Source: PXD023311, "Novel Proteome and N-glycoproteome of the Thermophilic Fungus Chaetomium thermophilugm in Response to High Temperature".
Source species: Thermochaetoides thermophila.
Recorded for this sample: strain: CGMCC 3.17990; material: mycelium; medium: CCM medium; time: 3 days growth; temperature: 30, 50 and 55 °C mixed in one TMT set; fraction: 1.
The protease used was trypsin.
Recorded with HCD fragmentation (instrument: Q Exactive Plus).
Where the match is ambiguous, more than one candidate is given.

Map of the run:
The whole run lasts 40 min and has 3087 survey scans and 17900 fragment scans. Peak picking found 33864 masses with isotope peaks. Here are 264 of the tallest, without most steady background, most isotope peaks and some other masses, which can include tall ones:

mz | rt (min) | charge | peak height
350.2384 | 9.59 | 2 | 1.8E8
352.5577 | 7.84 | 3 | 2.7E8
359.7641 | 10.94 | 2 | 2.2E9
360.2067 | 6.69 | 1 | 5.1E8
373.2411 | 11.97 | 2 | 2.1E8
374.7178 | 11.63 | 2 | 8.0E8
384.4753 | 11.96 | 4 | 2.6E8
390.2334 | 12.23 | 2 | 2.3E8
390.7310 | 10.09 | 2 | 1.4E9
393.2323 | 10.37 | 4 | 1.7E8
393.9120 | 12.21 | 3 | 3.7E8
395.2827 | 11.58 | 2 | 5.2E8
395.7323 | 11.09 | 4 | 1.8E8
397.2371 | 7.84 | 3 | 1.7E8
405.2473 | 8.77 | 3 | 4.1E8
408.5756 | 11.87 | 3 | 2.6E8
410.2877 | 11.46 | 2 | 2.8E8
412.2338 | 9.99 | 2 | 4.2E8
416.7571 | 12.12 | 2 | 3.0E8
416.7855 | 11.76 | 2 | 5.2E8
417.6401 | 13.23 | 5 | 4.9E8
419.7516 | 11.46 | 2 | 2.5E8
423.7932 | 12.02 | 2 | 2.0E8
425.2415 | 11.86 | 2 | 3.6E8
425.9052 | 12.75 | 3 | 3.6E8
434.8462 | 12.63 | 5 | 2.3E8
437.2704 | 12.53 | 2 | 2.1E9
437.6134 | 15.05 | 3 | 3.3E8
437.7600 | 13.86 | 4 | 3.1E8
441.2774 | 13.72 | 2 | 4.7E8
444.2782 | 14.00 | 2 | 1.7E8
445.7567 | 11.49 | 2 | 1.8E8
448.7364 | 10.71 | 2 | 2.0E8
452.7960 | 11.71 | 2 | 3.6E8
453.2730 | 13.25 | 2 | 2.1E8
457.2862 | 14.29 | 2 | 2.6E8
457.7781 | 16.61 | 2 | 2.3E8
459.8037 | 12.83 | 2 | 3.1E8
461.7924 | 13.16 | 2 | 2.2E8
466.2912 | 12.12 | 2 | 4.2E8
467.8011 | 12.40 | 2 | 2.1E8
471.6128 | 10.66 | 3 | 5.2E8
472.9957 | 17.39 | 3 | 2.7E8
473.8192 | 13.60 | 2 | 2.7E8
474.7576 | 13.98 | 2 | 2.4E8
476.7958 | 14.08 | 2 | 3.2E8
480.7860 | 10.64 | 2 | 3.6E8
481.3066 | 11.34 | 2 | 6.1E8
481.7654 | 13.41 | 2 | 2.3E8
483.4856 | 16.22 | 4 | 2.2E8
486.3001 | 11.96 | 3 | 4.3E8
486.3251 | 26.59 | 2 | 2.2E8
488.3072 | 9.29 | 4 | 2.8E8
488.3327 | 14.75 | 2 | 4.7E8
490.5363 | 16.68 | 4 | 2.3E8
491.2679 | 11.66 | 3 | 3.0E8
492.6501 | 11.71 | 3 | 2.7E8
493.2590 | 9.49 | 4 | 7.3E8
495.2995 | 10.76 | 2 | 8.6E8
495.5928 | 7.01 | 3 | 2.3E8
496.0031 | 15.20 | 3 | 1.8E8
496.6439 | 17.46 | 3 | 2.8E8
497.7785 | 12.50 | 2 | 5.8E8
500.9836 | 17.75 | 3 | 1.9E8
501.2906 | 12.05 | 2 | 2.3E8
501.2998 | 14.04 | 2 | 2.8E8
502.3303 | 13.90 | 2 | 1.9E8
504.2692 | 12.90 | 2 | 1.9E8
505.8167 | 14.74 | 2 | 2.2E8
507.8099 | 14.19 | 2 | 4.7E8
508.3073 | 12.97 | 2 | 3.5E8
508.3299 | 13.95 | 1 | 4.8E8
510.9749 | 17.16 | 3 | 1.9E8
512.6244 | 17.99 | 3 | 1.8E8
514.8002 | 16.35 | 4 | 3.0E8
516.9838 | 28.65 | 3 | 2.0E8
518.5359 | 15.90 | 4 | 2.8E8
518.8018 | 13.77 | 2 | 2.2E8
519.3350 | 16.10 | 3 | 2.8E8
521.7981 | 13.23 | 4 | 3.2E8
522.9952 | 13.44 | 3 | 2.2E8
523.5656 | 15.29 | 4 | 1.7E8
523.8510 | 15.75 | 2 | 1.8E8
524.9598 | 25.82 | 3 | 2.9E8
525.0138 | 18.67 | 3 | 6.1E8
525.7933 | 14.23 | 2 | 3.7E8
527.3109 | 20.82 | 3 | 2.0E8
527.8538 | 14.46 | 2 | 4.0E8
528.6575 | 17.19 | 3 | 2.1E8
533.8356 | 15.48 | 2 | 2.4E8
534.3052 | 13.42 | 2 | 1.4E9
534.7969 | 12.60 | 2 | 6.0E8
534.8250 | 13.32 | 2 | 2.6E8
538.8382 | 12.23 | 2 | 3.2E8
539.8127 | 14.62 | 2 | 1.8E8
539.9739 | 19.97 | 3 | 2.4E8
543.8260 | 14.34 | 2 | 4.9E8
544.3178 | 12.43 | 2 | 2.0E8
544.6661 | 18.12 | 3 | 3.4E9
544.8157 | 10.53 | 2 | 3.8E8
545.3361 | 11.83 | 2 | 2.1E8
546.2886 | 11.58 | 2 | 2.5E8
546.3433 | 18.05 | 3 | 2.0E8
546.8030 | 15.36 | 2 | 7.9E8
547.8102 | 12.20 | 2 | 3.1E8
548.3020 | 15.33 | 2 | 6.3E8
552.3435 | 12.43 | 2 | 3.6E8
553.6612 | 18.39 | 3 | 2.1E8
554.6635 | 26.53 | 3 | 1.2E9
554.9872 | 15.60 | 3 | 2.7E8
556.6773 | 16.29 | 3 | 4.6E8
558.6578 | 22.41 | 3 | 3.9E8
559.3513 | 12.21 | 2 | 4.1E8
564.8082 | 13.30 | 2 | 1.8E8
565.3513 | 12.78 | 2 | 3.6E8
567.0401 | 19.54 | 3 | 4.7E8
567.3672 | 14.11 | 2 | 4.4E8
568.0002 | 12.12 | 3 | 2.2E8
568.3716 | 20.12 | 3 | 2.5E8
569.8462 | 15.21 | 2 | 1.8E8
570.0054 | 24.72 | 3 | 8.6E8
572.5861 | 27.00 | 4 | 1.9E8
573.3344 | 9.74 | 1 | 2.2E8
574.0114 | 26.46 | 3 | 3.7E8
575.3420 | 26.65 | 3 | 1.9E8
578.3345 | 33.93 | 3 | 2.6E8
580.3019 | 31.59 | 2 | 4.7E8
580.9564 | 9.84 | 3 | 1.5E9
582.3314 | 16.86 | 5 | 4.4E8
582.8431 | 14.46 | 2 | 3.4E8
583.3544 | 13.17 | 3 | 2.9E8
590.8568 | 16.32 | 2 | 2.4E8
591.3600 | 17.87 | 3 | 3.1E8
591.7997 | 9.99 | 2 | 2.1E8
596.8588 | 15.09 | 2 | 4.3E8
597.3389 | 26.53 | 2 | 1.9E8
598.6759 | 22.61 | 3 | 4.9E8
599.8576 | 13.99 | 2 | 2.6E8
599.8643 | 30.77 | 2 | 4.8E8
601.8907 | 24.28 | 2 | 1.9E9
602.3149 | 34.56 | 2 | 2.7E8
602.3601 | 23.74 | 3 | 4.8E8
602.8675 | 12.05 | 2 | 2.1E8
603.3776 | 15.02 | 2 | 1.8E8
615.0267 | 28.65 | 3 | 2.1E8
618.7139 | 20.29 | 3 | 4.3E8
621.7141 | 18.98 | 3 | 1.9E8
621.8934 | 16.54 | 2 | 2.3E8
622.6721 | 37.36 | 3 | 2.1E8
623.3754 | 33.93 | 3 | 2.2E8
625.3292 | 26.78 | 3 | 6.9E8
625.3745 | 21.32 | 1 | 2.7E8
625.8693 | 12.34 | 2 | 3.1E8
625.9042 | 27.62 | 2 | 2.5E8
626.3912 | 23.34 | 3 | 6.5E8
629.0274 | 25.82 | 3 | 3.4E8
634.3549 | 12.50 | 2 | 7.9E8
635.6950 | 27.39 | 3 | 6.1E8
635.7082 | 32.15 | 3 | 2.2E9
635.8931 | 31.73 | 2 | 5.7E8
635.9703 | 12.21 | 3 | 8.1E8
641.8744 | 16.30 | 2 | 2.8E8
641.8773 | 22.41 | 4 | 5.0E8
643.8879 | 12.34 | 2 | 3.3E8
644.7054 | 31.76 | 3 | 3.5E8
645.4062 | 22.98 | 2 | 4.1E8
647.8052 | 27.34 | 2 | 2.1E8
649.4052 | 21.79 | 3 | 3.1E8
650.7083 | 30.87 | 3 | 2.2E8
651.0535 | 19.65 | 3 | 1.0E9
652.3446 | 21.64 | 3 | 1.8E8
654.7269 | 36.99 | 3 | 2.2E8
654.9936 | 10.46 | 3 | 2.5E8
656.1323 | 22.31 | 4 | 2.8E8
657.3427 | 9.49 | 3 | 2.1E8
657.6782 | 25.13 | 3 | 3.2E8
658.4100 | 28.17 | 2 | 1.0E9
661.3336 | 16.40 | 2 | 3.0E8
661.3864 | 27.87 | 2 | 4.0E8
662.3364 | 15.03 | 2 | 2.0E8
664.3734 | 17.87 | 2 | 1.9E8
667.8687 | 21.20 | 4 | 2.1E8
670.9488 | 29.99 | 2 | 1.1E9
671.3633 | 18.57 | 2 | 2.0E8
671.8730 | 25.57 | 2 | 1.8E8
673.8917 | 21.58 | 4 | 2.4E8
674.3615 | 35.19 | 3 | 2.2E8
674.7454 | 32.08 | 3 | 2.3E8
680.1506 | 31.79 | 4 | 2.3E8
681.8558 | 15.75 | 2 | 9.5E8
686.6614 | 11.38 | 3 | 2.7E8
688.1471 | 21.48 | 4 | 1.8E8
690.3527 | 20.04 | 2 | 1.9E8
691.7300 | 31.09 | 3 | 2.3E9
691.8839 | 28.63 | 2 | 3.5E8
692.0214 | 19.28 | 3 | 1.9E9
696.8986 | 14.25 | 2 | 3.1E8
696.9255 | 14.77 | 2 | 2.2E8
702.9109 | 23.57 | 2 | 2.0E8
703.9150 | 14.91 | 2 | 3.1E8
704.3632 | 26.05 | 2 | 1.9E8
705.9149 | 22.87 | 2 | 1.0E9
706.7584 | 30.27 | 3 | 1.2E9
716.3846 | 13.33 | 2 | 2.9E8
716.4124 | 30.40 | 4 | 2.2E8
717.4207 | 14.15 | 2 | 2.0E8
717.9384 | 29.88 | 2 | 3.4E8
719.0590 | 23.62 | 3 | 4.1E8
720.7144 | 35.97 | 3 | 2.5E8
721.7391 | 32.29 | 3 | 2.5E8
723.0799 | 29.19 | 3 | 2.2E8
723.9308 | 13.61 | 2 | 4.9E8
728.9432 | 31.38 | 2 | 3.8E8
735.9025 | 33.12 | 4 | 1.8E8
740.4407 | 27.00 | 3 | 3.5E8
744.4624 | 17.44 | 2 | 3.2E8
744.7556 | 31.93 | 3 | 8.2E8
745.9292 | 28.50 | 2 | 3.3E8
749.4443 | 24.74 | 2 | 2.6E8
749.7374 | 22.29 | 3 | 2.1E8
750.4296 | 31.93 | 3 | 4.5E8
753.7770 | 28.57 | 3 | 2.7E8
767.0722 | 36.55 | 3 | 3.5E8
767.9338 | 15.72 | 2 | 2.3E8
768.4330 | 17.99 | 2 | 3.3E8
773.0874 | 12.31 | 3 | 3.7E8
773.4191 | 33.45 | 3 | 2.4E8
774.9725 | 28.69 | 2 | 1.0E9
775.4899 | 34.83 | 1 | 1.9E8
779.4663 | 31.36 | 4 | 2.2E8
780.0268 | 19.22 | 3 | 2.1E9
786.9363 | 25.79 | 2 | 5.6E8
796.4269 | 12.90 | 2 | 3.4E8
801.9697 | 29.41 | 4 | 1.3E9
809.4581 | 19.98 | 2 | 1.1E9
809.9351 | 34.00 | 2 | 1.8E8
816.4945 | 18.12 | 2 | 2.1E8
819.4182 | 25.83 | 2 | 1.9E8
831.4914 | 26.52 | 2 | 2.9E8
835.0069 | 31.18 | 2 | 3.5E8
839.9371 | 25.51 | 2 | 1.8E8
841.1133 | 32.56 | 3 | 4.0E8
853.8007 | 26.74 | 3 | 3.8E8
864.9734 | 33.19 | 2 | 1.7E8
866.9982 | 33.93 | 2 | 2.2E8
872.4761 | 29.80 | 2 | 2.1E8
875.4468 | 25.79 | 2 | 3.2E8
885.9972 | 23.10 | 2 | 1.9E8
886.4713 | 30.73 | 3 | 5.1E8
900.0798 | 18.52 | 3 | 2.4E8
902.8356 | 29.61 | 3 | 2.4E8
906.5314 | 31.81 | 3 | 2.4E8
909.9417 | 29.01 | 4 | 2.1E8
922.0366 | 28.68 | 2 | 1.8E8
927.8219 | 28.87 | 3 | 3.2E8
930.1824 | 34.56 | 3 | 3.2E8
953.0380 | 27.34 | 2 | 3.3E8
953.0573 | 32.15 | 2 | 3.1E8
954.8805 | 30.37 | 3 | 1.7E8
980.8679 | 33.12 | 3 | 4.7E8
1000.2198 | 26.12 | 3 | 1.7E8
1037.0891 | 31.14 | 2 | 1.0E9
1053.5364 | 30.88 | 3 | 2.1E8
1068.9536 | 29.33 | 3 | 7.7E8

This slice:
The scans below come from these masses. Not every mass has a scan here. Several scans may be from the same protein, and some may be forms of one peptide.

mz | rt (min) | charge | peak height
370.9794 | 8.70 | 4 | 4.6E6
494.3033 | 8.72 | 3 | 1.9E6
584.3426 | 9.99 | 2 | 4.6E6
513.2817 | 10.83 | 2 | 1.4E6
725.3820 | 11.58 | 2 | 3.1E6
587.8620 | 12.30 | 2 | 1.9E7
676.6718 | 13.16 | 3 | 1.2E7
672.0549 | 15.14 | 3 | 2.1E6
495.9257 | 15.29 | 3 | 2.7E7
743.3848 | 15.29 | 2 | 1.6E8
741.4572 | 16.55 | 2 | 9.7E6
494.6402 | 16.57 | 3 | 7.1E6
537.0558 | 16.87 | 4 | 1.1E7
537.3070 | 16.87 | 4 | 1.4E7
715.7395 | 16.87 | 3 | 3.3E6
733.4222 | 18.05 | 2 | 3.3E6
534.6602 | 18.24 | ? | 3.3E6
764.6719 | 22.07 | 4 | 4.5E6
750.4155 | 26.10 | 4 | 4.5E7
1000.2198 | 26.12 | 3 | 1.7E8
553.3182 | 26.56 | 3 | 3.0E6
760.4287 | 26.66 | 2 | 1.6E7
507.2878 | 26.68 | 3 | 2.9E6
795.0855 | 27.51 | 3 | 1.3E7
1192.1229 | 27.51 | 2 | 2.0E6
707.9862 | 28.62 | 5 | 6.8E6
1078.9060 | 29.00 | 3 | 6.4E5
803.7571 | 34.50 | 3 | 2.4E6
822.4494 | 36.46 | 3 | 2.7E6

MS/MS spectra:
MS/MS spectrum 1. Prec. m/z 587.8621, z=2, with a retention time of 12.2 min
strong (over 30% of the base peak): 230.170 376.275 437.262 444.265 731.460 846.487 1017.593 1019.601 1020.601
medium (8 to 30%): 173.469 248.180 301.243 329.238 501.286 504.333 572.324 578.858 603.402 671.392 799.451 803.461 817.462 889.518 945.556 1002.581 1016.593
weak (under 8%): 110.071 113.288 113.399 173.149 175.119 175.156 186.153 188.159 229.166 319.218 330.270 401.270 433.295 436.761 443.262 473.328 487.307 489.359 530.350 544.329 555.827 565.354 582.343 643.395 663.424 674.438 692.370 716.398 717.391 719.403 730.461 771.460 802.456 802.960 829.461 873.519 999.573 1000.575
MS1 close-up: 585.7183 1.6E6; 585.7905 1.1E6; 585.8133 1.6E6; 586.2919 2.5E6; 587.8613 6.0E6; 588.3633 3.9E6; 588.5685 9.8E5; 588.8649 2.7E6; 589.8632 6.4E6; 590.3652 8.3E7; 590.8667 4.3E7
Labelled peaks:
376.275	y1 +K(+229.16)
504.333	y2 +Q
603.402	y3 +V
674.438	y4 +A
731.460	y5 +G
846.487	y6 +N(+0.98)
329.238	b1 +(+229.16)-V
444.265	b2 +N(+0.98)
501.286	b3 +G
572.324	b4 +A
671.392	b5 +V
799.451	b6 +Q
487.307	y2-17
829.461	y6-17
301.243	a1
544.329	a4
643.395	a5
771.460	a6
578.858	prec-18^2
230.170	whole tag
Peptide candidates:
- (+229.16)-VN(+0.98)GAVQK(+229.16), probability 99%
Source protein: 60S ribosomal protein l21-like protein (CTHT_0011760, G0S0Z3, Chaetomium thermophilum)

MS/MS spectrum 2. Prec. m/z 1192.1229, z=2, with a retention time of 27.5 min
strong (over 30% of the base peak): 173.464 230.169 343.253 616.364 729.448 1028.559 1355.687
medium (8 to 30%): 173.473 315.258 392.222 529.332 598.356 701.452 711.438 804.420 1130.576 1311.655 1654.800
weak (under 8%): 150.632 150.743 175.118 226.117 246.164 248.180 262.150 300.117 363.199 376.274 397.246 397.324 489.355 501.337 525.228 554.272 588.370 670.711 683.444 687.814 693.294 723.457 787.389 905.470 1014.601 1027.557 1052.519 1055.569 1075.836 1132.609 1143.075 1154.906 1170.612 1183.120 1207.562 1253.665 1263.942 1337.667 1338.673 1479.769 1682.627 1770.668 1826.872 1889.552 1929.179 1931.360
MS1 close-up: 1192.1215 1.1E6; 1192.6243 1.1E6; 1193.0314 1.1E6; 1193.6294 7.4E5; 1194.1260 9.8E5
Labelled peaks:
175.118	y1 +R
262.150	y2 +S
363.199	y3 +T
804.420	y8
905.470	y9 +T
1130.576	y11 +PQ
1355.687	y13 +PQ
1654.800	y16 +PSD
343.253	b1 +(+229.16)-L
529.332	b2 +W
616.364	b3 +S
729.448	b4 +L
1028.559	b7 +PSD
1253.665	b9 +PQ
787.389	y8-17
1337.667	y13-18
1338.673	y13-17
598.356	b3-18
711.438	b4-18
315.258	a1
501.337	a2
588.370	a3
701.452	a4
1183.120	prec-18^2
226.117	int. PQ
300.117	int. PSD
525.228	int. PSDPQ
230.169	whole tag
Peptide candidates:
- (+229.16)-LWSLPSDPQPQTPGSSITSR, probability 99%
Source protein: Putative WD repeat protein (CTHT_0047760, G0SAT9, Chaetomium thermophilum)

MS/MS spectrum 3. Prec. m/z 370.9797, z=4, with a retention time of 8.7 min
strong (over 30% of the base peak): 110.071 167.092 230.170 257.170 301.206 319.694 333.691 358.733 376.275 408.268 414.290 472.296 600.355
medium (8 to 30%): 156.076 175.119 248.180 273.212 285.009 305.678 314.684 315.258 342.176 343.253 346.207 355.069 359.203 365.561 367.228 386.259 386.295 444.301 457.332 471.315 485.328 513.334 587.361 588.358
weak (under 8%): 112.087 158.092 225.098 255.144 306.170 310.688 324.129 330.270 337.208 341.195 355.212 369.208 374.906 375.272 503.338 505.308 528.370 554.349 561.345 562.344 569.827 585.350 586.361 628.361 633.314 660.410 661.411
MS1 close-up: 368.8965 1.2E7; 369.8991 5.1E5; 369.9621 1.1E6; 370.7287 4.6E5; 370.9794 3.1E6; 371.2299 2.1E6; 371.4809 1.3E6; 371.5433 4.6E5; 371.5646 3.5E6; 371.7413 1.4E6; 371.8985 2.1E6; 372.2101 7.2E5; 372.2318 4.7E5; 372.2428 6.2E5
Labelled peaks:
175.119	y1 +R
359.203	y3 +PS
358.733	y4^2 +K(+229.16)
408.268	y5^2 +V
505.308	y6^2 +H(+57.02)
337.208	y6^3
569.827	y7^2 +E
343.253	b1 +(+229.16)-I
472.296	b2 +E
333.691	b3^2 +H(+57.02)
374.906	b5^3 +VK(+229.16)
158.092	y1-17
341.195	y3-18
342.176	y3-17
315.258	a1
444.301	a2
110.071	immonium H
112.087	immonium R-17
230.170	whole tag
Peptide candidates:
- (+229.16)-IEH(+57.02)VK(+229.16)PSR, probability 90%
Source protein: 60S ribosomal protein l21-like protein (CTHT_0011760, G0S0Z3, Chaetomium thermophilum)

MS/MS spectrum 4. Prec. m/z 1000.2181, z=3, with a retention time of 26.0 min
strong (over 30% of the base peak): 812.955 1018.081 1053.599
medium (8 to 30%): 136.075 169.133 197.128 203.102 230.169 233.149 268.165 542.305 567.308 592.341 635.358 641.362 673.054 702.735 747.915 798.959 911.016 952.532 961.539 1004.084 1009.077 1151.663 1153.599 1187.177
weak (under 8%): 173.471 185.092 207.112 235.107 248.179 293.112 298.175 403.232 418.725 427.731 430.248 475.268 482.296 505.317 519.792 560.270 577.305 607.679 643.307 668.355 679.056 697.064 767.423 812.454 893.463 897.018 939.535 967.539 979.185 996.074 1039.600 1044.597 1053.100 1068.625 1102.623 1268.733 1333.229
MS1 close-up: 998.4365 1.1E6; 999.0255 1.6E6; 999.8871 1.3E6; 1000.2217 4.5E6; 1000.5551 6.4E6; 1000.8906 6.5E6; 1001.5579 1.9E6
Labelled peaks:
233.149	y2 +TI
893.463	y8
430.248	b2 +(+229.16)-EA
567.308	b3 +H
668.355	b4 +T
767.423	b5 +V
427.731	b6^2 +S
967.539	b7 +I
519.792	b8^2 +A
1153.599	b9 +D
577.305	b9^2
812.955	b11^2 +NK(+229.16)
911.016	b13^2 +PV
961.539	b14^2 +T
1018.081	b15^2 +L
1053.599	b16^2 +A
1151.663	b18^2 +PV
1187.177	b19^2 +A
1333.229	b21^2 +YE
418.725	b6-18^2
475.268	b7-18^2
952.532	b14-18^2
1009.077	b15-18^2
1044.597	b16-18^2
169.133	int. PV-28
185.092	int. TT-18
197.128	int. PV
203.102	int. TT
207.112	int. AY-28
235.107	int. AY
268.165	int. APV
293.112	int. YE
298.175	int. PVT
482.296	int. PVTLA
560.270	int. PVAYE
136.075	immonium Y
230.169	whole tag
Peptide candidates:
- (+229.16)-EAHTVSIADNK(+229.16)PVTLAPVAYETTI, probability 99%
Source protein: 60S ribosomal protein l21-like protein (CTHT_0011760, G0S0Z3, Chaetomium thermophilum)

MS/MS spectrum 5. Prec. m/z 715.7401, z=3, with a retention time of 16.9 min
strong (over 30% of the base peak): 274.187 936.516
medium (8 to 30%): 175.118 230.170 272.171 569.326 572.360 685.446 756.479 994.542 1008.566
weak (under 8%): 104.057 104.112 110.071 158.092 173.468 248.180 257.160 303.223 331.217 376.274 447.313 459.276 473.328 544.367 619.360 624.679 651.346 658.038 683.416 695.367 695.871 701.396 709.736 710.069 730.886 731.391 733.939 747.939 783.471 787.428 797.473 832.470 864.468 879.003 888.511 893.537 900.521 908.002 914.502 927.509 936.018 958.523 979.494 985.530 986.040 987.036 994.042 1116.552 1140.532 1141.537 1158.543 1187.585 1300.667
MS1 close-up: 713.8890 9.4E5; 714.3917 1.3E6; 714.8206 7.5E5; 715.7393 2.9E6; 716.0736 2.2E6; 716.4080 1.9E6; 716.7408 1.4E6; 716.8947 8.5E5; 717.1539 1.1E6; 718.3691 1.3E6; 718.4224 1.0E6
Labelled peaks:
175.118	y1 +R
274.187	y2 +V
651.346	y5 +VYD
569.326	y7^2 +K(+229.16)E
695.367	y9^2 +HD
730.886	y10^2 +A
787.428	y11^2 +I
908.002	y13^2 +QL
331.217	b1 +(+229.16)-T
459.276	b2 +Q
572.360	b3 +L
685.446	b4 +I
756.479	b5 +A
893.537	b6 +H
1008.566	b7 +D
683.416	b8^2 +K(+229.16)
747.939	b9^2 +E
797.473	b10^2 +V
879.003	b11^2 +Y
936.516	b12^2 +D
986.040	b13^2 +V
158.092	y1-17
257.160	y2-17
927.509	b12-18^2
303.223	a1
544.367	a3
709.736	prec-18^3
710.069	prec-17^3
110.071	immonium H
230.170	whole tag
695.871	y9^2+i
731.391	y10^2+i
Peptide candidates:
- (+229.16)-TQLIAHDK(+229.16)EVYDVR, probability 99%
Source protein: Putative WD repeat protein (CTHT_0047760, G0SAT9, Chaetomium thermophilum)

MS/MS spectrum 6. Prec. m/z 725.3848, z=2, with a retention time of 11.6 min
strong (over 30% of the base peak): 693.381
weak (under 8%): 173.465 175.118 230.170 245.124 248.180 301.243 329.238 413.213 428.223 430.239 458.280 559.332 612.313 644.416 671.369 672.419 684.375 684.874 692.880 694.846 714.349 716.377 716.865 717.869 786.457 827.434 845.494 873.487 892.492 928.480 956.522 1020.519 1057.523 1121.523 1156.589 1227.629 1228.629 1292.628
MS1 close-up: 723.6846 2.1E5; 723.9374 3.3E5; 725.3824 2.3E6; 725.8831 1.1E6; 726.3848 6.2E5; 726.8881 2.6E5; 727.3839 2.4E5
Labelled peaks:
175.118	y1 +R
430.239	y4 +PAS
1121.523	y10
329.238	b1 +(+229.16)-V
458.280	b2 +E
559.332	b3 +T
786.457	b5 +IN
873.487	b6 +S
1020.519	b7 +M(+15.99)
245.124	y2-17
413.213	y4-17
714.349	y7-64
827.434	y8-64
928.480	y9-64
1057.523	y10-64
956.522	b7-64
301.243	a1
845.494	a6
693.381	prec-64^2
716.377	prec-18^2
716.865	prec-17^2
230.170	whole tag
Peptide candidates:
- (+229.16)-VETINSM(+15.99)PASR, probability 90%
Source protein: Uncharacterized protein (CTHT_0019780, G0S360, Chaetomium thermophilum)

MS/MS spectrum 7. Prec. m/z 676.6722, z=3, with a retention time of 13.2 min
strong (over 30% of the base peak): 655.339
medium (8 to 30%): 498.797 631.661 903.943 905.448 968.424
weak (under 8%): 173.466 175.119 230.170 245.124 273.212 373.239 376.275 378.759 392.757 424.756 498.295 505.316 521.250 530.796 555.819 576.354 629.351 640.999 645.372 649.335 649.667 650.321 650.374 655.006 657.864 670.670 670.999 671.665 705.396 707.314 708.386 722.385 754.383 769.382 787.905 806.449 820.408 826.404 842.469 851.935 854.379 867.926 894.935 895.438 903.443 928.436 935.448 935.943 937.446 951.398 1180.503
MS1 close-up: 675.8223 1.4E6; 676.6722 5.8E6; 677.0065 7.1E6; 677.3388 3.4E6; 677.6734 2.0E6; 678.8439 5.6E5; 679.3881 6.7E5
Labelled peaks:
175.119	y1 +R
521.250	y4 +MQS
707.314	y6 +GE
854.379	y7 +F
968.424	y8 +N
1180.503	y10 +PD
769.382	y11^2 +K(+229.16)
826.404	y12^2 +N
424.756	b3^2 +(+229.16)-M(+15.99)NK(+229.16)
530.796	b5^2 +PD
754.383	b9^2
245.124	y2-17
951.398	y8-17
655.339	prec-64^3
670.670	prec-18^3
670.999	prec-17^3
230.170	whole tag
Peptide candidates:
- (+229.16)-M(+15.99)NK(+229.16)PDNFGEMQSR, probability 99%
Source protein: Putative ER to golgi transport protein (CTHT_0073050, G0SHR0, Chaetomium thermophilum)

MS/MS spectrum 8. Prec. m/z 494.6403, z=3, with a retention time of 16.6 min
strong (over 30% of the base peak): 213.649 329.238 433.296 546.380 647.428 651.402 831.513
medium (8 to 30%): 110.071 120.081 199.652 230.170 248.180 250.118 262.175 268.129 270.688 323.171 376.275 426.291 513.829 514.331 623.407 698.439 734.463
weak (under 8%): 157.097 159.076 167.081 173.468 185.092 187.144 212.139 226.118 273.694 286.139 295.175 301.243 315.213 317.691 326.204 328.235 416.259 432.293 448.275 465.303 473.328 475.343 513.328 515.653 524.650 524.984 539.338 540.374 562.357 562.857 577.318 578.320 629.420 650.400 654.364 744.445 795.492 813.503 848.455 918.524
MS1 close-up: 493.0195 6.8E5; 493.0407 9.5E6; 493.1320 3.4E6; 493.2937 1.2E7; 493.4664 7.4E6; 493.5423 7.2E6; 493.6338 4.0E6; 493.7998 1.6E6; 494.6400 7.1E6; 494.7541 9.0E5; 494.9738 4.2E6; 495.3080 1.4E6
Labelled peaks:
376.275	y1 +K(+229.16)
433.296	y2 +G
546.380	y3 +L
273.694	y3^2
647.428	y4 +T
734.463	y5 +S
831.513	y6 +P
416.259	y6^2
329.238	b1 +(+229.16)-V
426.291	b2 +P
651.402	b4 +PQ
629.420	y4-18
315.213	y4-18^2
813.503	y6-18
918.524	b7-18
301.243	a1
623.407	a4
157.097	int. PS-28
167.081	int. PS-18
185.092	int. PS
226.118	int. PQ
268.129	int. PST-18
286.139	int. PST
323.171	int. PPQ
230.170	whole tag
Peptide candidates:
- (+229.16)-VPPQPSTLGK(+229.16), probability 99%
Source protein: Peptide transporter-like protein (CTHT_0062400, G0SE47, Chaetomium thermophilum)

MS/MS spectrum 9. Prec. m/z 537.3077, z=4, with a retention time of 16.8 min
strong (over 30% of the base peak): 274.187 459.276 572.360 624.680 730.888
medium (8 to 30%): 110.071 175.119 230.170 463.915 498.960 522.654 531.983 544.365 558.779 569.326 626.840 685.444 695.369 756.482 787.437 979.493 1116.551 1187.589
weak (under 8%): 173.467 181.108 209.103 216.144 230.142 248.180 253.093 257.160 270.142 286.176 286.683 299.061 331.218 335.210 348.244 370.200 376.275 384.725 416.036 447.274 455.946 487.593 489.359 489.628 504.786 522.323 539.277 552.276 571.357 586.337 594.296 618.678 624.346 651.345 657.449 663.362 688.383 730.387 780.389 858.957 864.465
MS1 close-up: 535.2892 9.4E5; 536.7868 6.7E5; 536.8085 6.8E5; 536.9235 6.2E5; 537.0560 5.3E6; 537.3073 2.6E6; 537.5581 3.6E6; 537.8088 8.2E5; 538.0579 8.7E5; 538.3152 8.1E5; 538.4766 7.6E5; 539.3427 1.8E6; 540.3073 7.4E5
Labelled peaks:
175.119	y1 +R
274.187	y2 +V
552.276	y4 +YD
651.345	y5 +V
780.389	y6 +E
569.326	y7^2 +K(+229.16)
626.840	y8^2 +D
695.369	y9^2 +H
463.915	y9^3
730.888	y10^2 +A
487.593	y10^3
787.437	y11^2 +I
331.218	b1 +(+229.16)-T
459.276	b2 +Q
572.360	b3 +L
685.444	b4 +I
756.482	b5 +A
447.274	b6^2 +H
504.786	b7^2 +D
455.946	b8^3 +K(+229.16)
498.960	b9^3 +E
531.983	b10^3 +V
586.337	b11^3 +Y
624.680	b12^3 +D
257.160	y2-17
544.365	a3
657.449	a4
181.108	int. AH-28
209.103	int. AH
253.093	int. HD
110.071	immonium H
230.170	whole tag
Peptide candidates:
- (+229.16)-TQLIAHDK(+229.16)EVYDVR isolated at M+1, probability 99%
Source protein: Putative WD repeat protein (CTHT_0047760, G0SAT9, Chaetomium thermophilum)

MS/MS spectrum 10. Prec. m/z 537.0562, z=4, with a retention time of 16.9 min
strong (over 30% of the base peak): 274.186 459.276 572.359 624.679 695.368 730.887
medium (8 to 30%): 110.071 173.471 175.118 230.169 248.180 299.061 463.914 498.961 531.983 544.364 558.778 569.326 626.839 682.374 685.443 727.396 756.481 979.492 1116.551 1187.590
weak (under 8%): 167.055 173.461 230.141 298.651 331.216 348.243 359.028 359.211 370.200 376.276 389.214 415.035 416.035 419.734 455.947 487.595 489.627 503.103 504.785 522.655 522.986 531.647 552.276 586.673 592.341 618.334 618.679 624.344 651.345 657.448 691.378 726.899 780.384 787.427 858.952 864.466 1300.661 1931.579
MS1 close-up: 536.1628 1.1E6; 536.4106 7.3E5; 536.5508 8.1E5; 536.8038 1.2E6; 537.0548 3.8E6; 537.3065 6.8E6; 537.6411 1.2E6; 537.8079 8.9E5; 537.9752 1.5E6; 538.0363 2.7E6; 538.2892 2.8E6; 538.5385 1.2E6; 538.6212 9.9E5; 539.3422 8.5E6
The same neutral mass as scan 5, at another charge and at about the same time. Shared peaks include scan 5's b5, y1, y2, y5, y7^2, y9^2, y10^2 and y11^2.
Labelled peaks:
175.118	y1 +R
274.186	y2 +V
389.214	y3 +D
552.276	y4 +Y
651.345	y5 +V
780.384	y6 +E
569.326	y7^2 +K(+229.16)
626.839	y8^2 +D
695.368	y9^2 +H
463.914	y9^3
730.887	y10^2 +A
487.595	y10^3
787.427	y11^2 +I
331.216	b1 +(+229.16)-T
459.276	b2 +Q
572.359	b3 +L
685.443	b4 +I
756.481	b5 +A
504.785	b7^2 +HD
455.947	b8^3 +K(+229.16)
498.961	b9^3 +E
531.983	b10^3 +V
624.679	b12^3 +YD
544.364	a3
657.448	a4
110.071	immonium H
230.169	whole tag
Peptide candidates:
- (+229.16)-TQLIAHDK(+229.16)EVYDVR, probability 99%
Source protein: Putative WD repeat protein (CTHT_0047760, G0SAT9, Chaetomium thermophilum)

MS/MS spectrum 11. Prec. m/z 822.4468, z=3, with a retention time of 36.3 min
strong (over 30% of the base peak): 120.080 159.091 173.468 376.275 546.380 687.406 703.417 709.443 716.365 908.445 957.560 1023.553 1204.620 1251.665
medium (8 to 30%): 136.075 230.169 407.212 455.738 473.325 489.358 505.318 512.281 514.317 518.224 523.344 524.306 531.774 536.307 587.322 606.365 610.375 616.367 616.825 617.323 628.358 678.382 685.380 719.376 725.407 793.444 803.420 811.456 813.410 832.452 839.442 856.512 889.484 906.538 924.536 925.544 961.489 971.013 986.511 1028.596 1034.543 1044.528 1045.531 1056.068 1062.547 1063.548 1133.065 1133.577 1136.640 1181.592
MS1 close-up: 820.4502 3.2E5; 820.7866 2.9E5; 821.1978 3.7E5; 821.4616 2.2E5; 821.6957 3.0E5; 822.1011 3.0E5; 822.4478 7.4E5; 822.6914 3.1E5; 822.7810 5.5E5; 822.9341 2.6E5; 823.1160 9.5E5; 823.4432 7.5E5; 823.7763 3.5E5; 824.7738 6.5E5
Labelled peaks:
376.275	y1 +K(+229.16)
489.358	y2 +L
546.380	y3 +G
709.443	y4 +Y
856.512	y5 +F
957.560	y6 +T
1028.596	y7 +A
587.322	b3 +(+229.16)-VEE
716.365	b4 +E
813.410	b5 +P
1023.553	b7 +PI
1136.640	b8 +L
1251.665	b9 +D
536.307	int. PPILD
120.080	immonium F
136.075	immonium Y
159.091	immonium W
230.169	whole tag
Peptide candidates:
- (+229.16)-VEEEPPILDWATFYGLK(+229.16), probability 99%
Source protein: Putative rho1 guanine nucleotide exchange factor (CTHT_0013450, G0S1F9, Chaetomium thermophilum)

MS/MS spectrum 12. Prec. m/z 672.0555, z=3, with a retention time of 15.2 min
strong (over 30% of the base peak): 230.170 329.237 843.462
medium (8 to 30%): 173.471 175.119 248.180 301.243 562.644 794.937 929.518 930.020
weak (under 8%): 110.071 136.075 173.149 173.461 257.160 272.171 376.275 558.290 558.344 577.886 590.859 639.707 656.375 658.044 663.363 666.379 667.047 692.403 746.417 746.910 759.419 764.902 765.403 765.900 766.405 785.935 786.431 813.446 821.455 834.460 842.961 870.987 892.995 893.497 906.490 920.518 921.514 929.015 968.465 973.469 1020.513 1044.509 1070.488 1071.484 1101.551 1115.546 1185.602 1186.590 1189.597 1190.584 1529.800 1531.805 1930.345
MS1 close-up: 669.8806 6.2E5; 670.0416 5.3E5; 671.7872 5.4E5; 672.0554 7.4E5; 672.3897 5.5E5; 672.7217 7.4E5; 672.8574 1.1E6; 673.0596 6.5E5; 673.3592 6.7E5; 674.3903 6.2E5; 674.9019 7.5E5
Labelled peaks:
175.119	y1 +R
1020.513	y10
746.417	y12^2 +NK(+229.16)
794.937	y13^2 +P
843.462	y14^2 +P
562.644	y14^3
329.237	b1 +(+229.16)-V
590.859	b7^2
656.375	b8^2 +M
785.935	b11^2 +AST
821.455	b12^2 +A
870.987	b13^2 +V
920.518	b14^2 +V
257.160	y2-17
786.431	y13-17^2
301.243	a1
666.379	prec-17^3
230.170	whole tag
Peptide candidates:
- (+229.16)-VPPNK(+229.16)GEMASTAVVR, probability 99%
Source protein: Putative FMN binding protein (CTHT_0043080, G0SAQ1, Chaetomium thermophilum)
Another precursor seems to contribute: (+229.16)-AATASQFYTR (2+, m/z 672.86): b6 759.419, b7 906.490, y8 973.469, y9 1044.509

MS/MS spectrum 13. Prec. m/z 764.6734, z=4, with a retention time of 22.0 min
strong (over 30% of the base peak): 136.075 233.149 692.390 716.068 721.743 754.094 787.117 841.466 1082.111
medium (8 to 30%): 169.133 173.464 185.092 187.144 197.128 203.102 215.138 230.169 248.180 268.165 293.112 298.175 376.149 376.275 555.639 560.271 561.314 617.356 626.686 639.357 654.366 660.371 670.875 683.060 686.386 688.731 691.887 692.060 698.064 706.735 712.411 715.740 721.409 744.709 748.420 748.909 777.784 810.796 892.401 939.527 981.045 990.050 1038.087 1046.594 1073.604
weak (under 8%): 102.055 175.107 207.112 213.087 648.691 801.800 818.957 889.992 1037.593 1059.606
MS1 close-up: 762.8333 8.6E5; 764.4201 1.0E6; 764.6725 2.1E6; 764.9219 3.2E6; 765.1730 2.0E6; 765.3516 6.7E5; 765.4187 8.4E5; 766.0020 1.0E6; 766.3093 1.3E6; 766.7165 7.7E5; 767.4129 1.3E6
Labelled peaks:
233.149	y2 +TI
981.045	y16^2
841.466	b11^2
561.314	b11^3
889.992	b12^2 +P
939.527	b13^2 +V
626.686	b13^3
990.050	b14^2 +T
660.371	b14^3
1046.594	b15^2 +L
698.064	b15^3
1082.111	b16^2 +A
721.743	b16^3
754.094	b17^3 +P
787.117	b18^3 +V
810.796	b19^3 +A
215.138	y2-18
1037.593	b15-18^2
1038.087	b15-17^2
1073.604	b16-17^2
169.133	int. PV-28
175.107	int. TT-28
185.092	int. TT-18
197.128	int. PV
203.102	int. TT
268.165	int. APV
293.112	int. YE
298.175	int. PVT
560.271	int. PVAYE
102.055	immonium E
136.075	immonium Y
230.169	whole tag
Peptide candidates:
- (+229.16)-EAH(+57.02)TVSIADNK(+229.16)PVTLAPVAYETTI, probability 25%
- (+229.16)-E(+57.02)AHTVSIADNK(+229.16)PVTLAPVAYETTI, probability 5%
- other, probability 70%
Too few site-determining ions to place the modification firmly.
Source protein: 60S ribosomal protein l21-like protein (CTHT_0011760, G0S0Z3, Chaetomium thermophilum), if the peptide is right

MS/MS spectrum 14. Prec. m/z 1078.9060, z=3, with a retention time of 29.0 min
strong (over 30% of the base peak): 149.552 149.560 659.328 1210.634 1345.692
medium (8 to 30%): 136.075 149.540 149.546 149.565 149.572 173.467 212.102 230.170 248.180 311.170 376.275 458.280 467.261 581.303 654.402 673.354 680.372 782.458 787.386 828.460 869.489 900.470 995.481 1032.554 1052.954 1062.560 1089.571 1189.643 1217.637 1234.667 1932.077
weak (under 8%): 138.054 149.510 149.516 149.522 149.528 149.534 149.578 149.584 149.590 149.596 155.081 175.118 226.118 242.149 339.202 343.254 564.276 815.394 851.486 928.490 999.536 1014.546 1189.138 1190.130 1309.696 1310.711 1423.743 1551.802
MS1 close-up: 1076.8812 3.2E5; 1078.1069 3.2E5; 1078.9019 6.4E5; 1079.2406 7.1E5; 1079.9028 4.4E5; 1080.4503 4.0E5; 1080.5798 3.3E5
Labelled peaks:
175.118	y1 +R
659.328	y7
787.386	y8 +Q
900.470	y9 +L
999.536	y10 +V
1210.634	y12 +PN
1309.696	y13 +V
1423.743	y14 +N
1551.802	y15 +Q
343.254	b1 +(+229.16)-L
458.280	b2 +D
654.402	b4 +PV
782.458	b5 +Q
869.489	b6 +S
1032.554	b7 +Y
1089.571	b8 +G
1217.637	b9 +Q
1345.692	b10 +Q
851.486	b6-18
1014.546	b7-18
1189.643	a9
155.081	int. PG
212.102	int. PN
226.118	int. QP
242.149	int. LQ
311.170	int. NVP
339.202	int. LQP
467.261	int. PGALQ
581.303	int. PGALQN
136.075	immonium Y
230.170	whole tag
1310.711	y13+i
Peptide candidates:
- (+229.16)-LDPVQSYGQQPGALQNVPNVLQPGGMAAR, probability 90%
Source protein: Putative WD repeat protein (CTHT_0047760, G0SAT9, Chaetomium thermophilum)

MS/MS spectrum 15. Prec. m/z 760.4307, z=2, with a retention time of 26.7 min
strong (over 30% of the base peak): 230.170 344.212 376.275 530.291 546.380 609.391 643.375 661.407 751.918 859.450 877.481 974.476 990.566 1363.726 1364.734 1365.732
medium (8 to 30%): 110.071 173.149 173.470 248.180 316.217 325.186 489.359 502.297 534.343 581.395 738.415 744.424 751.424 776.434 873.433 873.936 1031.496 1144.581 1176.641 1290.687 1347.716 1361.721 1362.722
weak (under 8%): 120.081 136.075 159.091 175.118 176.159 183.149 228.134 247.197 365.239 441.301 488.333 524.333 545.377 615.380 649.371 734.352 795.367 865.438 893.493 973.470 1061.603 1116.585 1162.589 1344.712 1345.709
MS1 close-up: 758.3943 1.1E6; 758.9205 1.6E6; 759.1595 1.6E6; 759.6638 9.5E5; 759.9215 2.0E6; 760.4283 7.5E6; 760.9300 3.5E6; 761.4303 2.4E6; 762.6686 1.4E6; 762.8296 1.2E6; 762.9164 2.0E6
Labelled peaks:
376.275	y1 +K(+229.16)
489.359	y2 +L
546.380	y3 +G
661.407	y4 +N(+0.98)
776.434	y5 +D
877.481	y6 +T
990.566	y7 +L
1176.641	y8 +W
344.212	b1 +(+229.16)-N
530.291	b2 +W
643.375	b3 +L
744.424	b4 +T
859.450	b5 +D
974.476	b6 +N(+0.98)
1031.496	b7 +G
1144.581	b8 +L
316.217	a1
502.297	a2
615.380	a3
1116.585	a8
751.424	prec-18^2
751.918	prec-17^2
159.091	immonium W
230.170	whole tag
Peptide candidates:
- (+229.16)-NWLTDN(+0.98)GLK(+229.16), probability 99%
Source protein: Phosphoribosylaminoimidazole-succinocarboxamide synthase (CTHT_0064510, G0SEP7, Chaetomium thermophilum)

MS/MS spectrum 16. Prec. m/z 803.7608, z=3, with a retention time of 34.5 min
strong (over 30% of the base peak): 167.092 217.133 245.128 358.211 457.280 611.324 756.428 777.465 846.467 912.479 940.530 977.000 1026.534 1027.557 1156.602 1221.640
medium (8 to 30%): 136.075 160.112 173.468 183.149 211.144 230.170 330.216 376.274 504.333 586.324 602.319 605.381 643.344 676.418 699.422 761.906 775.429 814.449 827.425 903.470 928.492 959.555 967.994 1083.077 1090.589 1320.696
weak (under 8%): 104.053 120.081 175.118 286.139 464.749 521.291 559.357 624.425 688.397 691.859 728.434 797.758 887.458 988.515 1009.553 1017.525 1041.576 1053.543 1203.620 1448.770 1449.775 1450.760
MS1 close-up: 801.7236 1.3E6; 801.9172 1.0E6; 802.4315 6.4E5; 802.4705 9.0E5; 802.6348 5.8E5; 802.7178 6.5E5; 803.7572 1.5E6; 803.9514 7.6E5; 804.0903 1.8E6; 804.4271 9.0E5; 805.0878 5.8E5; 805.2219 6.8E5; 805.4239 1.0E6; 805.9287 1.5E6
Labelled peaks:
175.118	y1 +R
559.357	y5
688.397	y6 +E
775.429	y7 +S
846.467	y8 +A
959.555	y9 +L
1090.589	y10 +M
699.422	b5
814.449	b6 +D
928.492	b8 +GG
1041.576	b9 +I
1156.602	b10 +D
797.758	prec-18^3
104.053	immonium M
136.075	immonium Y
230.170	whole tag
Peptide candidates:
- (+229.16)-PSATIDGGIDYMLASESIALR, probability 90%
Source protein: Amidophosphoribosyltransferase (CTHT_0062440, G0SE51, Chaetomium thermophilum)

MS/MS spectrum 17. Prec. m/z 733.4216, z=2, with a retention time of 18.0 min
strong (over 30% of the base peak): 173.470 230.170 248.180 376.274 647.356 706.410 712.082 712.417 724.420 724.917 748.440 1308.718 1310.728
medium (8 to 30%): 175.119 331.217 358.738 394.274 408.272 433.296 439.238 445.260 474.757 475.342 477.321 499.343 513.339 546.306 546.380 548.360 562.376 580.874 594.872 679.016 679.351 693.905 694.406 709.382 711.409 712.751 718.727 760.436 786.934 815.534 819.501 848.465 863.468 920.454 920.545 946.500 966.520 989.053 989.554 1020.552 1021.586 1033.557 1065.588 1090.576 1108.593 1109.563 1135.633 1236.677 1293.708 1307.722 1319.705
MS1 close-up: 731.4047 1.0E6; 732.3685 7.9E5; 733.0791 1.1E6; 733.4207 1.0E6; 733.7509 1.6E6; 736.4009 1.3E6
Labelled peaks:
376.274	y1 +K(+229.16)
433.296	y2 +G
546.380	y3 +L
706.410	y4 +C(+57.02)
819.501	y5 +I
920.545	y6 +T
1021.586	y7 +T
1135.633	y8 +N
331.217	b1 +(+229.16)-T
445.260	b2 +N
546.306	b3 +T
647.356	b4 +T
760.436	b5 +I
1033.557	b7 +C(+57.02)L
1090.576	b8 +G
724.420	prec-18^2
724.917	prec-17^2
230.170	whole tag
Peptide candidates:
- (+229.16)-TNTTIC(+57.02)LGK(+229.16), probability 99%
Source protein: Protein kinase domain-containing protein (CTHT_0062760, G0SE77, Chaetomium thermophilum)

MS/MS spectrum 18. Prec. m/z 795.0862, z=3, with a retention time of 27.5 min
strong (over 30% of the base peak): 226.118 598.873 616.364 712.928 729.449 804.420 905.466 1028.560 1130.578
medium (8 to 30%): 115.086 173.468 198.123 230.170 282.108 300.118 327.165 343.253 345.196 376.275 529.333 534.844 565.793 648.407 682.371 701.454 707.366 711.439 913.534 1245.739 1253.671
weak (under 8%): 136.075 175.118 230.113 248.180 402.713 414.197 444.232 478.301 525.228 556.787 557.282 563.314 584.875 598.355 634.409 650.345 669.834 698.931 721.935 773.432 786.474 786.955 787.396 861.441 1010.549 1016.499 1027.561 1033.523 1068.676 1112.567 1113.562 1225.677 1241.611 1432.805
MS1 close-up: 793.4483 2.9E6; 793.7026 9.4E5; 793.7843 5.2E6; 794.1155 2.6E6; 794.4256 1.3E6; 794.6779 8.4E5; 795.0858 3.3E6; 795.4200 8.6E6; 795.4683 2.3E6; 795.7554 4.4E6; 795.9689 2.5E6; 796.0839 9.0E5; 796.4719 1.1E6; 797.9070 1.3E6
Same neutral mass as scan 2, in a different charge state and at about the same time. Recurring here: scan 2's b3, b4, b7, b9, y1, y8, y9 and y11.
Labelled peaks:
175.118	y1 +R
563.314	y5
650.345	y6 +S
707.366	y7 +G
804.420	y8 +P
402.713	y8^2
905.466	y9 +T
1033.523	y10 +Q
1130.578	y11 +P
565.793	y11^2
343.253	b1 +(+229.16)-L
529.333	b2 +W
616.364	b3 +S
729.449	b4 +L
913.534	b6 +PS
1028.560	b7 +D
1253.671	b9 +PQ
787.396	y8-17
444.232	y9-18^2
1016.499	y10-17
1112.567	y11-18
556.787	y11-18^2
557.282	y11-17^2
1241.611	y12-17
669.834	y13-17^2
598.355	b3-18
711.439	b4-18
1010.549	b7-18
701.454	a4
1225.677	a9
198.123	int. PQ-28
226.118	int. PQ
230.113	int. QT
282.108	int. PSD-18
300.118	int. PSD
327.165	int. PQT
525.228	int. PSDPQ
230.170	whole tag
1113.562	y11-18+i
Peptide candidates:
- (+229.16)-LWSLPSDPQPQTPGSSITSR, probability 99%
Source protein: Putative WD repeat protein (CTHT_0047760, G0SAT9, Chaetomium thermophilum)

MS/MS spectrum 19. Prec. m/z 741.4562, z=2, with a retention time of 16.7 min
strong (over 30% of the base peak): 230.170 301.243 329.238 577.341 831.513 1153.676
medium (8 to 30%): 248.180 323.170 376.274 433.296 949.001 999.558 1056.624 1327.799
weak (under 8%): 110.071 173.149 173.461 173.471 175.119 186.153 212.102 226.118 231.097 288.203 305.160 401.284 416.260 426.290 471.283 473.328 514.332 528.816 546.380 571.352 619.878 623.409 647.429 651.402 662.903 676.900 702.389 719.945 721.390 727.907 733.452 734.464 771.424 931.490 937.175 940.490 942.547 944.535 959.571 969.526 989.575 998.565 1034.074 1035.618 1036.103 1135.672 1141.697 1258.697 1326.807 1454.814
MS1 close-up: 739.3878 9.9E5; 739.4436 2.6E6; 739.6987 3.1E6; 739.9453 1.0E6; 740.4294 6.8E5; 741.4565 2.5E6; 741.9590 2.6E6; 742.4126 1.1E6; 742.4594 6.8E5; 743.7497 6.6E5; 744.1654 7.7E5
Same neutral mass as scan 8, at another charge and at about the same time. Recurring here: scan 8's b4, y1, y2, y3, y4, y5, y6 and y6^2.
Labelled peaks:
376.274	y1 +K(+229.16)
433.296	y2 +G
546.380	y3 +L
647.429	y4 +T
734.464	y5 +S
831.513	y6 +P
416.260	y6^2
959.571	y7 +Q
1056.624	y8 +P
528.816	y8^2
1153.676	y9 +P
577.341	y9^2
329.238	b1 +(+229.16)-V
426.290	b2 +P
651.402	b4 +PQ
942.547	y7-17
471.283	y7-18^2
1135.672	y9-18
301.243	a1
623.409	a4
226.118	int. PQ
323.170	int. PPQ
230.170	whole tag
Peptide candidates:
- (+229.16)-VPPQPSTLGK(+229.16), probability 99%
Source protein: Peptide transporter-like protein (CTHT_0062400, G0SE47, Chaetomium thermophilum)

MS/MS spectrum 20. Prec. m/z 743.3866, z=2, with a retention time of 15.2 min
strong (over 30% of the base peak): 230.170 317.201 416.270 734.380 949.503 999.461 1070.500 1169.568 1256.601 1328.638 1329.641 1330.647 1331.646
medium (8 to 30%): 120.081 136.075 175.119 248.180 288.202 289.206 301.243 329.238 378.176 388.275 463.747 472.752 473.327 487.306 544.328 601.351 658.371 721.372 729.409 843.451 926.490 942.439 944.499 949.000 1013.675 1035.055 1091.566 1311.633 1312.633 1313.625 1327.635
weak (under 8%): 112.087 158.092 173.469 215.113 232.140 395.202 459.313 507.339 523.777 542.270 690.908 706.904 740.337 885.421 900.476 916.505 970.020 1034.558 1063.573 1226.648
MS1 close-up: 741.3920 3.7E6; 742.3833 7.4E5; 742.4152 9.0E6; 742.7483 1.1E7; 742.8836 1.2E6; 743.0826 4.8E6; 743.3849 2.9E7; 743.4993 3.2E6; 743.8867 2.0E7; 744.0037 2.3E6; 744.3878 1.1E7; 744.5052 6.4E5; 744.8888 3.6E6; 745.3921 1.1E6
Labelled peaks:
175.119	y1 +R
232.140	y2 +G
395.202	y3 +Y
542.270	y4 +F
885.421	y8
942.439	y9 +G
999.461	y10 +G
1070.500	y11 +A
1169.568	y12 +V
317.201	b1 +(+229.16)-S
416.270	b2 +V
487.306	b3 +A
544.328	b4 +G
601.351	b5 +G
658.371	b6 +G
729.409	b7 +A
843.451	b8 +N
944.499	b9 +T
1091.566	b10 +F
158.092	y1-17
215.113	y2-17
378.176	y3-17
740.337	y6-17
926.490	b9-18
289.206	a1
388.275	a2
459.313	a3
916.505	a9
1063.573	a10
734.380	prec-18^2
112.087	immonium R-17
120.081	immonium F
136.075	immonium Y
230.170	whole tag
Peptide candidates:
- (+229.16)-SVAGGGANTFYGR, probability 99%
Source protein: methylmalonate-semialdehyde dehydrogenase (CoA acylating) (CTHT_0053600, G0SBH5, Chaetomium thermophilum)

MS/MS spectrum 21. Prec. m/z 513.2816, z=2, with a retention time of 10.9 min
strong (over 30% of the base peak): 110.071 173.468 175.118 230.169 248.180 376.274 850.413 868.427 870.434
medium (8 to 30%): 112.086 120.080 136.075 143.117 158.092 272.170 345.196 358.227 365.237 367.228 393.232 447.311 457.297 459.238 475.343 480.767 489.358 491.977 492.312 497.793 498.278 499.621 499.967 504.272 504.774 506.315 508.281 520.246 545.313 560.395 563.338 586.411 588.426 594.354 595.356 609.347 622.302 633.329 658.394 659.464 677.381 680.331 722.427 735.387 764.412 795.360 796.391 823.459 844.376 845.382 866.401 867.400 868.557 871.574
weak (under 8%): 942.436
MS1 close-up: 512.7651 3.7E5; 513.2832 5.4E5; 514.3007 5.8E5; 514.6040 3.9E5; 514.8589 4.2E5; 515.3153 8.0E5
Labelled peaks:
175.118	y1 +R
520.246	y5
633.329	y6 +L
393.232	b1 +(+229.16)-Y
506.315	b2 +L
563.338	b3 +G
677.381	b4 +N
764.412	b5 +S
158.092	y1-17
365.237	a1
504.272	prec-18^2
112.086	immonium R-17
136.075	immonium Y
230.169	whole tag
504.774	prec-18^2+i
Peptide candidates:
- (+229.16)-YLGNSSR, probability 99%
Source protein: Protein kinase domain-containing protein (CTHT_0062760, G0SE77, Chaetomium thermophilum)

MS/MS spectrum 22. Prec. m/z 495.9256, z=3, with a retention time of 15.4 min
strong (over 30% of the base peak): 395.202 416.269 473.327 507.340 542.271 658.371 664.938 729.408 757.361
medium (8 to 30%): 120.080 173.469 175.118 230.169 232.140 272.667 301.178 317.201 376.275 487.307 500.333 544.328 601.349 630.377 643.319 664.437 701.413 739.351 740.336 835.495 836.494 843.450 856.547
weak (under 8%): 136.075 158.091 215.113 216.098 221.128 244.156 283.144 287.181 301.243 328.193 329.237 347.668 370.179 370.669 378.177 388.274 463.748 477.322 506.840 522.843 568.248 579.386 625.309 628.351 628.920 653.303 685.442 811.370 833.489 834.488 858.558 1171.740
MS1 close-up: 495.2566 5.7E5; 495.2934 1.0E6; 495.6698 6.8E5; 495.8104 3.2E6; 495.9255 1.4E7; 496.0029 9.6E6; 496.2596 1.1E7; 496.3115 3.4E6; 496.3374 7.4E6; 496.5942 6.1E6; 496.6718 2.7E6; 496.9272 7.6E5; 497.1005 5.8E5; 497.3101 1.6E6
The same neutral mass as scan 20, at another charge and at about the same time. Shared peaks include scan 20's b5, b6, b7, b8, y1, y2, y3 and y4.
Labelled peaks:
175.118	y1 +R
232.140	y2 +G
395.202	y3 +Y
542.271	y4 +F
643.319	y5 +T
757.361	y6 +N
317.201	b1 +(+229.16)-S
416.269	b2 +V
487.307	b3 +A
544.328	b4 +G
601.349	b5 +G
658.371	b6 +G
729.408	b7 +A
843.450	b8 +N
158.091	y1-17
215.113	y2-17
378.177	y3-17
625.309	y5-18
739.351	y6-18
740.336	y6-17
370.179	y6-18^2
370.669	y6-17^2
811.370	y7-17
388.274	a2
630.377	a6
701.413	a7
216.098	int. NT
120.080	immonium F
136.075	immonium Y
230.169	whole tag
Peptide candidates:
- (+229.16)-SVAGGGANTFYGR, probability 99%
Source protein: methylmalonate-semialdehyde dehydrogenase (CoA acylating) (CTHT_0053600, G0SBH5, Chaetomium thermophilum)

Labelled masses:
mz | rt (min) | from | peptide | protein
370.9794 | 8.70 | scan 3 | (+229.16)-IEH(+57.02)VK(+229.16)PSR | 60S ribosomal protein l21-like protein (G0S0Z3)
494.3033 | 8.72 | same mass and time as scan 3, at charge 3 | (+229.16)-IEH(+57.02)VK(+229.16)PSR | 60S ribosomal protein l21-like protein (G0S0Z3)
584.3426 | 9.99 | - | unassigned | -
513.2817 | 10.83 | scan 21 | (+229.16)-YLGNSSR | Protein kinase domain-containing protein (G0SE77)
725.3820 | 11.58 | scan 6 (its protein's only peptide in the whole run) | (+229.16)-VETINSM(+15.99)PASR | Uncharacterized protein (G0S360) (rests on one peptide)
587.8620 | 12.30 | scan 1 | (+229.16)-VN(+0.98)GAVQK(+229.16) | 60S ribosomal protein l21-like protein (G0S0Z3)
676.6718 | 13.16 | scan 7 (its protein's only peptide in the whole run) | (+229.16)-M(+15.99)NK(+229.16)PDNFGEMQSR | Putative ER to golgi transport protein (G0SHR0) (rests on one peptide)
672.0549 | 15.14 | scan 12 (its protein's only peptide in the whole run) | (+229.16)-VPPNK(+229.16)GEMASTAVVR | Putative FMN binding protein (G0SAQ1) (rests on one peptide)
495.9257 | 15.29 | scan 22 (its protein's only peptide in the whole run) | (+229.16)-SVAGGGANTFYGR | methylmalonate-semialdehyde dehydrogenase (CoA acylating) (G0SBH5) (rests on one peptide)
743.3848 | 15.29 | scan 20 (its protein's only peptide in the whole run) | (+229.16)-SVAGGGANTFYGR | methylmalonate-semialdehyde dehydrogenase (CoA acylating) (G0SBH5) (rests on one peptide)
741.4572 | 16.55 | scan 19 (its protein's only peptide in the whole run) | (+229.16)-VPPQPSTLGK(+229.16) | Peptide transporter-like protein (G0SE47) (rests on one peptide)
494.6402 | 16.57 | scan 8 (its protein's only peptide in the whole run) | (+229.16)-VPPQPSTLGK(+229.16) | Peptide transporter-like protein (G0SE47) (rests on one peptide)
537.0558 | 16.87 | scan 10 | (+229.16)-TQLIAHDK(+229.16)EVYDVR | Putative WD repeat protein (G0SAT9)
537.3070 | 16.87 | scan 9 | (+229.16)-TQLIAHDK(+229.16)EVYDVR isolated at M+1 | Putative WD repeat protein (G0SAT9)
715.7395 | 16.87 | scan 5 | (+229.16)-TQLIAHDK(+229.16)EVYDVR | Putative WD repeat protein (G0SAT9)
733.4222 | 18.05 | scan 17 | (+229.16)-TNTTIC(+57.02)LGK(+229.16) | Protein kinase domain-containing protein (G0SE77)
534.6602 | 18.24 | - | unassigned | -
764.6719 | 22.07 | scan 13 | (+229.16)-EAH(+57.02)TVSIADNK(+229.16)PVTLAPVAYETTI (only a guess) | 60S ribosomal protein l21-like protein (G0S0Z3), if the peptide is right
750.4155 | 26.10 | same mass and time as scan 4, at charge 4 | (+229.16)-EAHTVSIADNK(+229.16)PVTLAPVAYETTI | 60S ribosomal protein l21-like protein (G0S0Z3)
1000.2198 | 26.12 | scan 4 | (+229.16)-EAHTVSIADNK(+229.16)PVTLAPVAYETTI | 60S ribosomal protein l21-like protein (G0S0Z3)
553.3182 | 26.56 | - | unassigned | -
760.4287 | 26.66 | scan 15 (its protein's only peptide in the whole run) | (+229.16)-NWLTDN(+0.98)GLK(+229.16) | Phosphoribosylaminoimidazole-succinocarboxamide synthase (G0SEP7) (rests on one peptide)
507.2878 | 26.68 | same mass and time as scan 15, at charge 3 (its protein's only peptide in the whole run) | (+229.16)-NWLTDN(+0.98)GLK(+229.16) | Phosphoribosylaminoimidazole-succinocarboxamide synthase (G0SEP7) (rests on one peptide)
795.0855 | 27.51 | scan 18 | (+229.16)-LWSLPSDPQPQTPGSSITSR | Putative WD repeat protein (G0SAT9)
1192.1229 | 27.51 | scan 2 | (+229.16)-LWSLPSDPQPQTPGSSITSR | Putative WD repeat protein (G0SAT9)
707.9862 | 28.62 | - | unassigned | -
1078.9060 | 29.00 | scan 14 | (+229.16)-LDPVQSYGQQPGALQNVPNVLQPGGMAAR | Putative WD repeat protein (G0SAT9)
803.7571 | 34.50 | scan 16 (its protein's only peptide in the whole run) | (+229.16)-PSATIDGGIDYMLASESIALR | Amidophosphoribosyltransferase (G0SE51) (rests on one peptide)
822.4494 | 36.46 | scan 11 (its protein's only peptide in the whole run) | (+229.16)-VEEEPPILDWATFYGLK(+229.16) | Putative rho1 guanine nucleotide exchange factor (G0S1F9) (rests on one peptide)

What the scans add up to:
- Scans 1, 3 and 4: 3 peptides of 60S ribosomal protein l21-like protein (CTHT_0011760, G0S0Z3, Chaetomium thermophilum). These scans cover residues 44-50, 93-100 and 137-160 of its 160 residues. Scan 13 may belong here too.
- Scans 2, 5, 9, 10, 14 and 18: 3 peptides of Putative WD repeat protein (CTHT_0047760, G0SAT9, Chaetomium thermophilum). These scans cover residues 50-78, 309-328 and 390-403 of its 617 residues.
- Scans 17 and 21: 2 peptides of Protein kinase domain-containing protein (CTHT_0062760, G0SE77, Chaetomium thermophilum). These scans cover residues 449-457 and 461-467 of its 804 residues.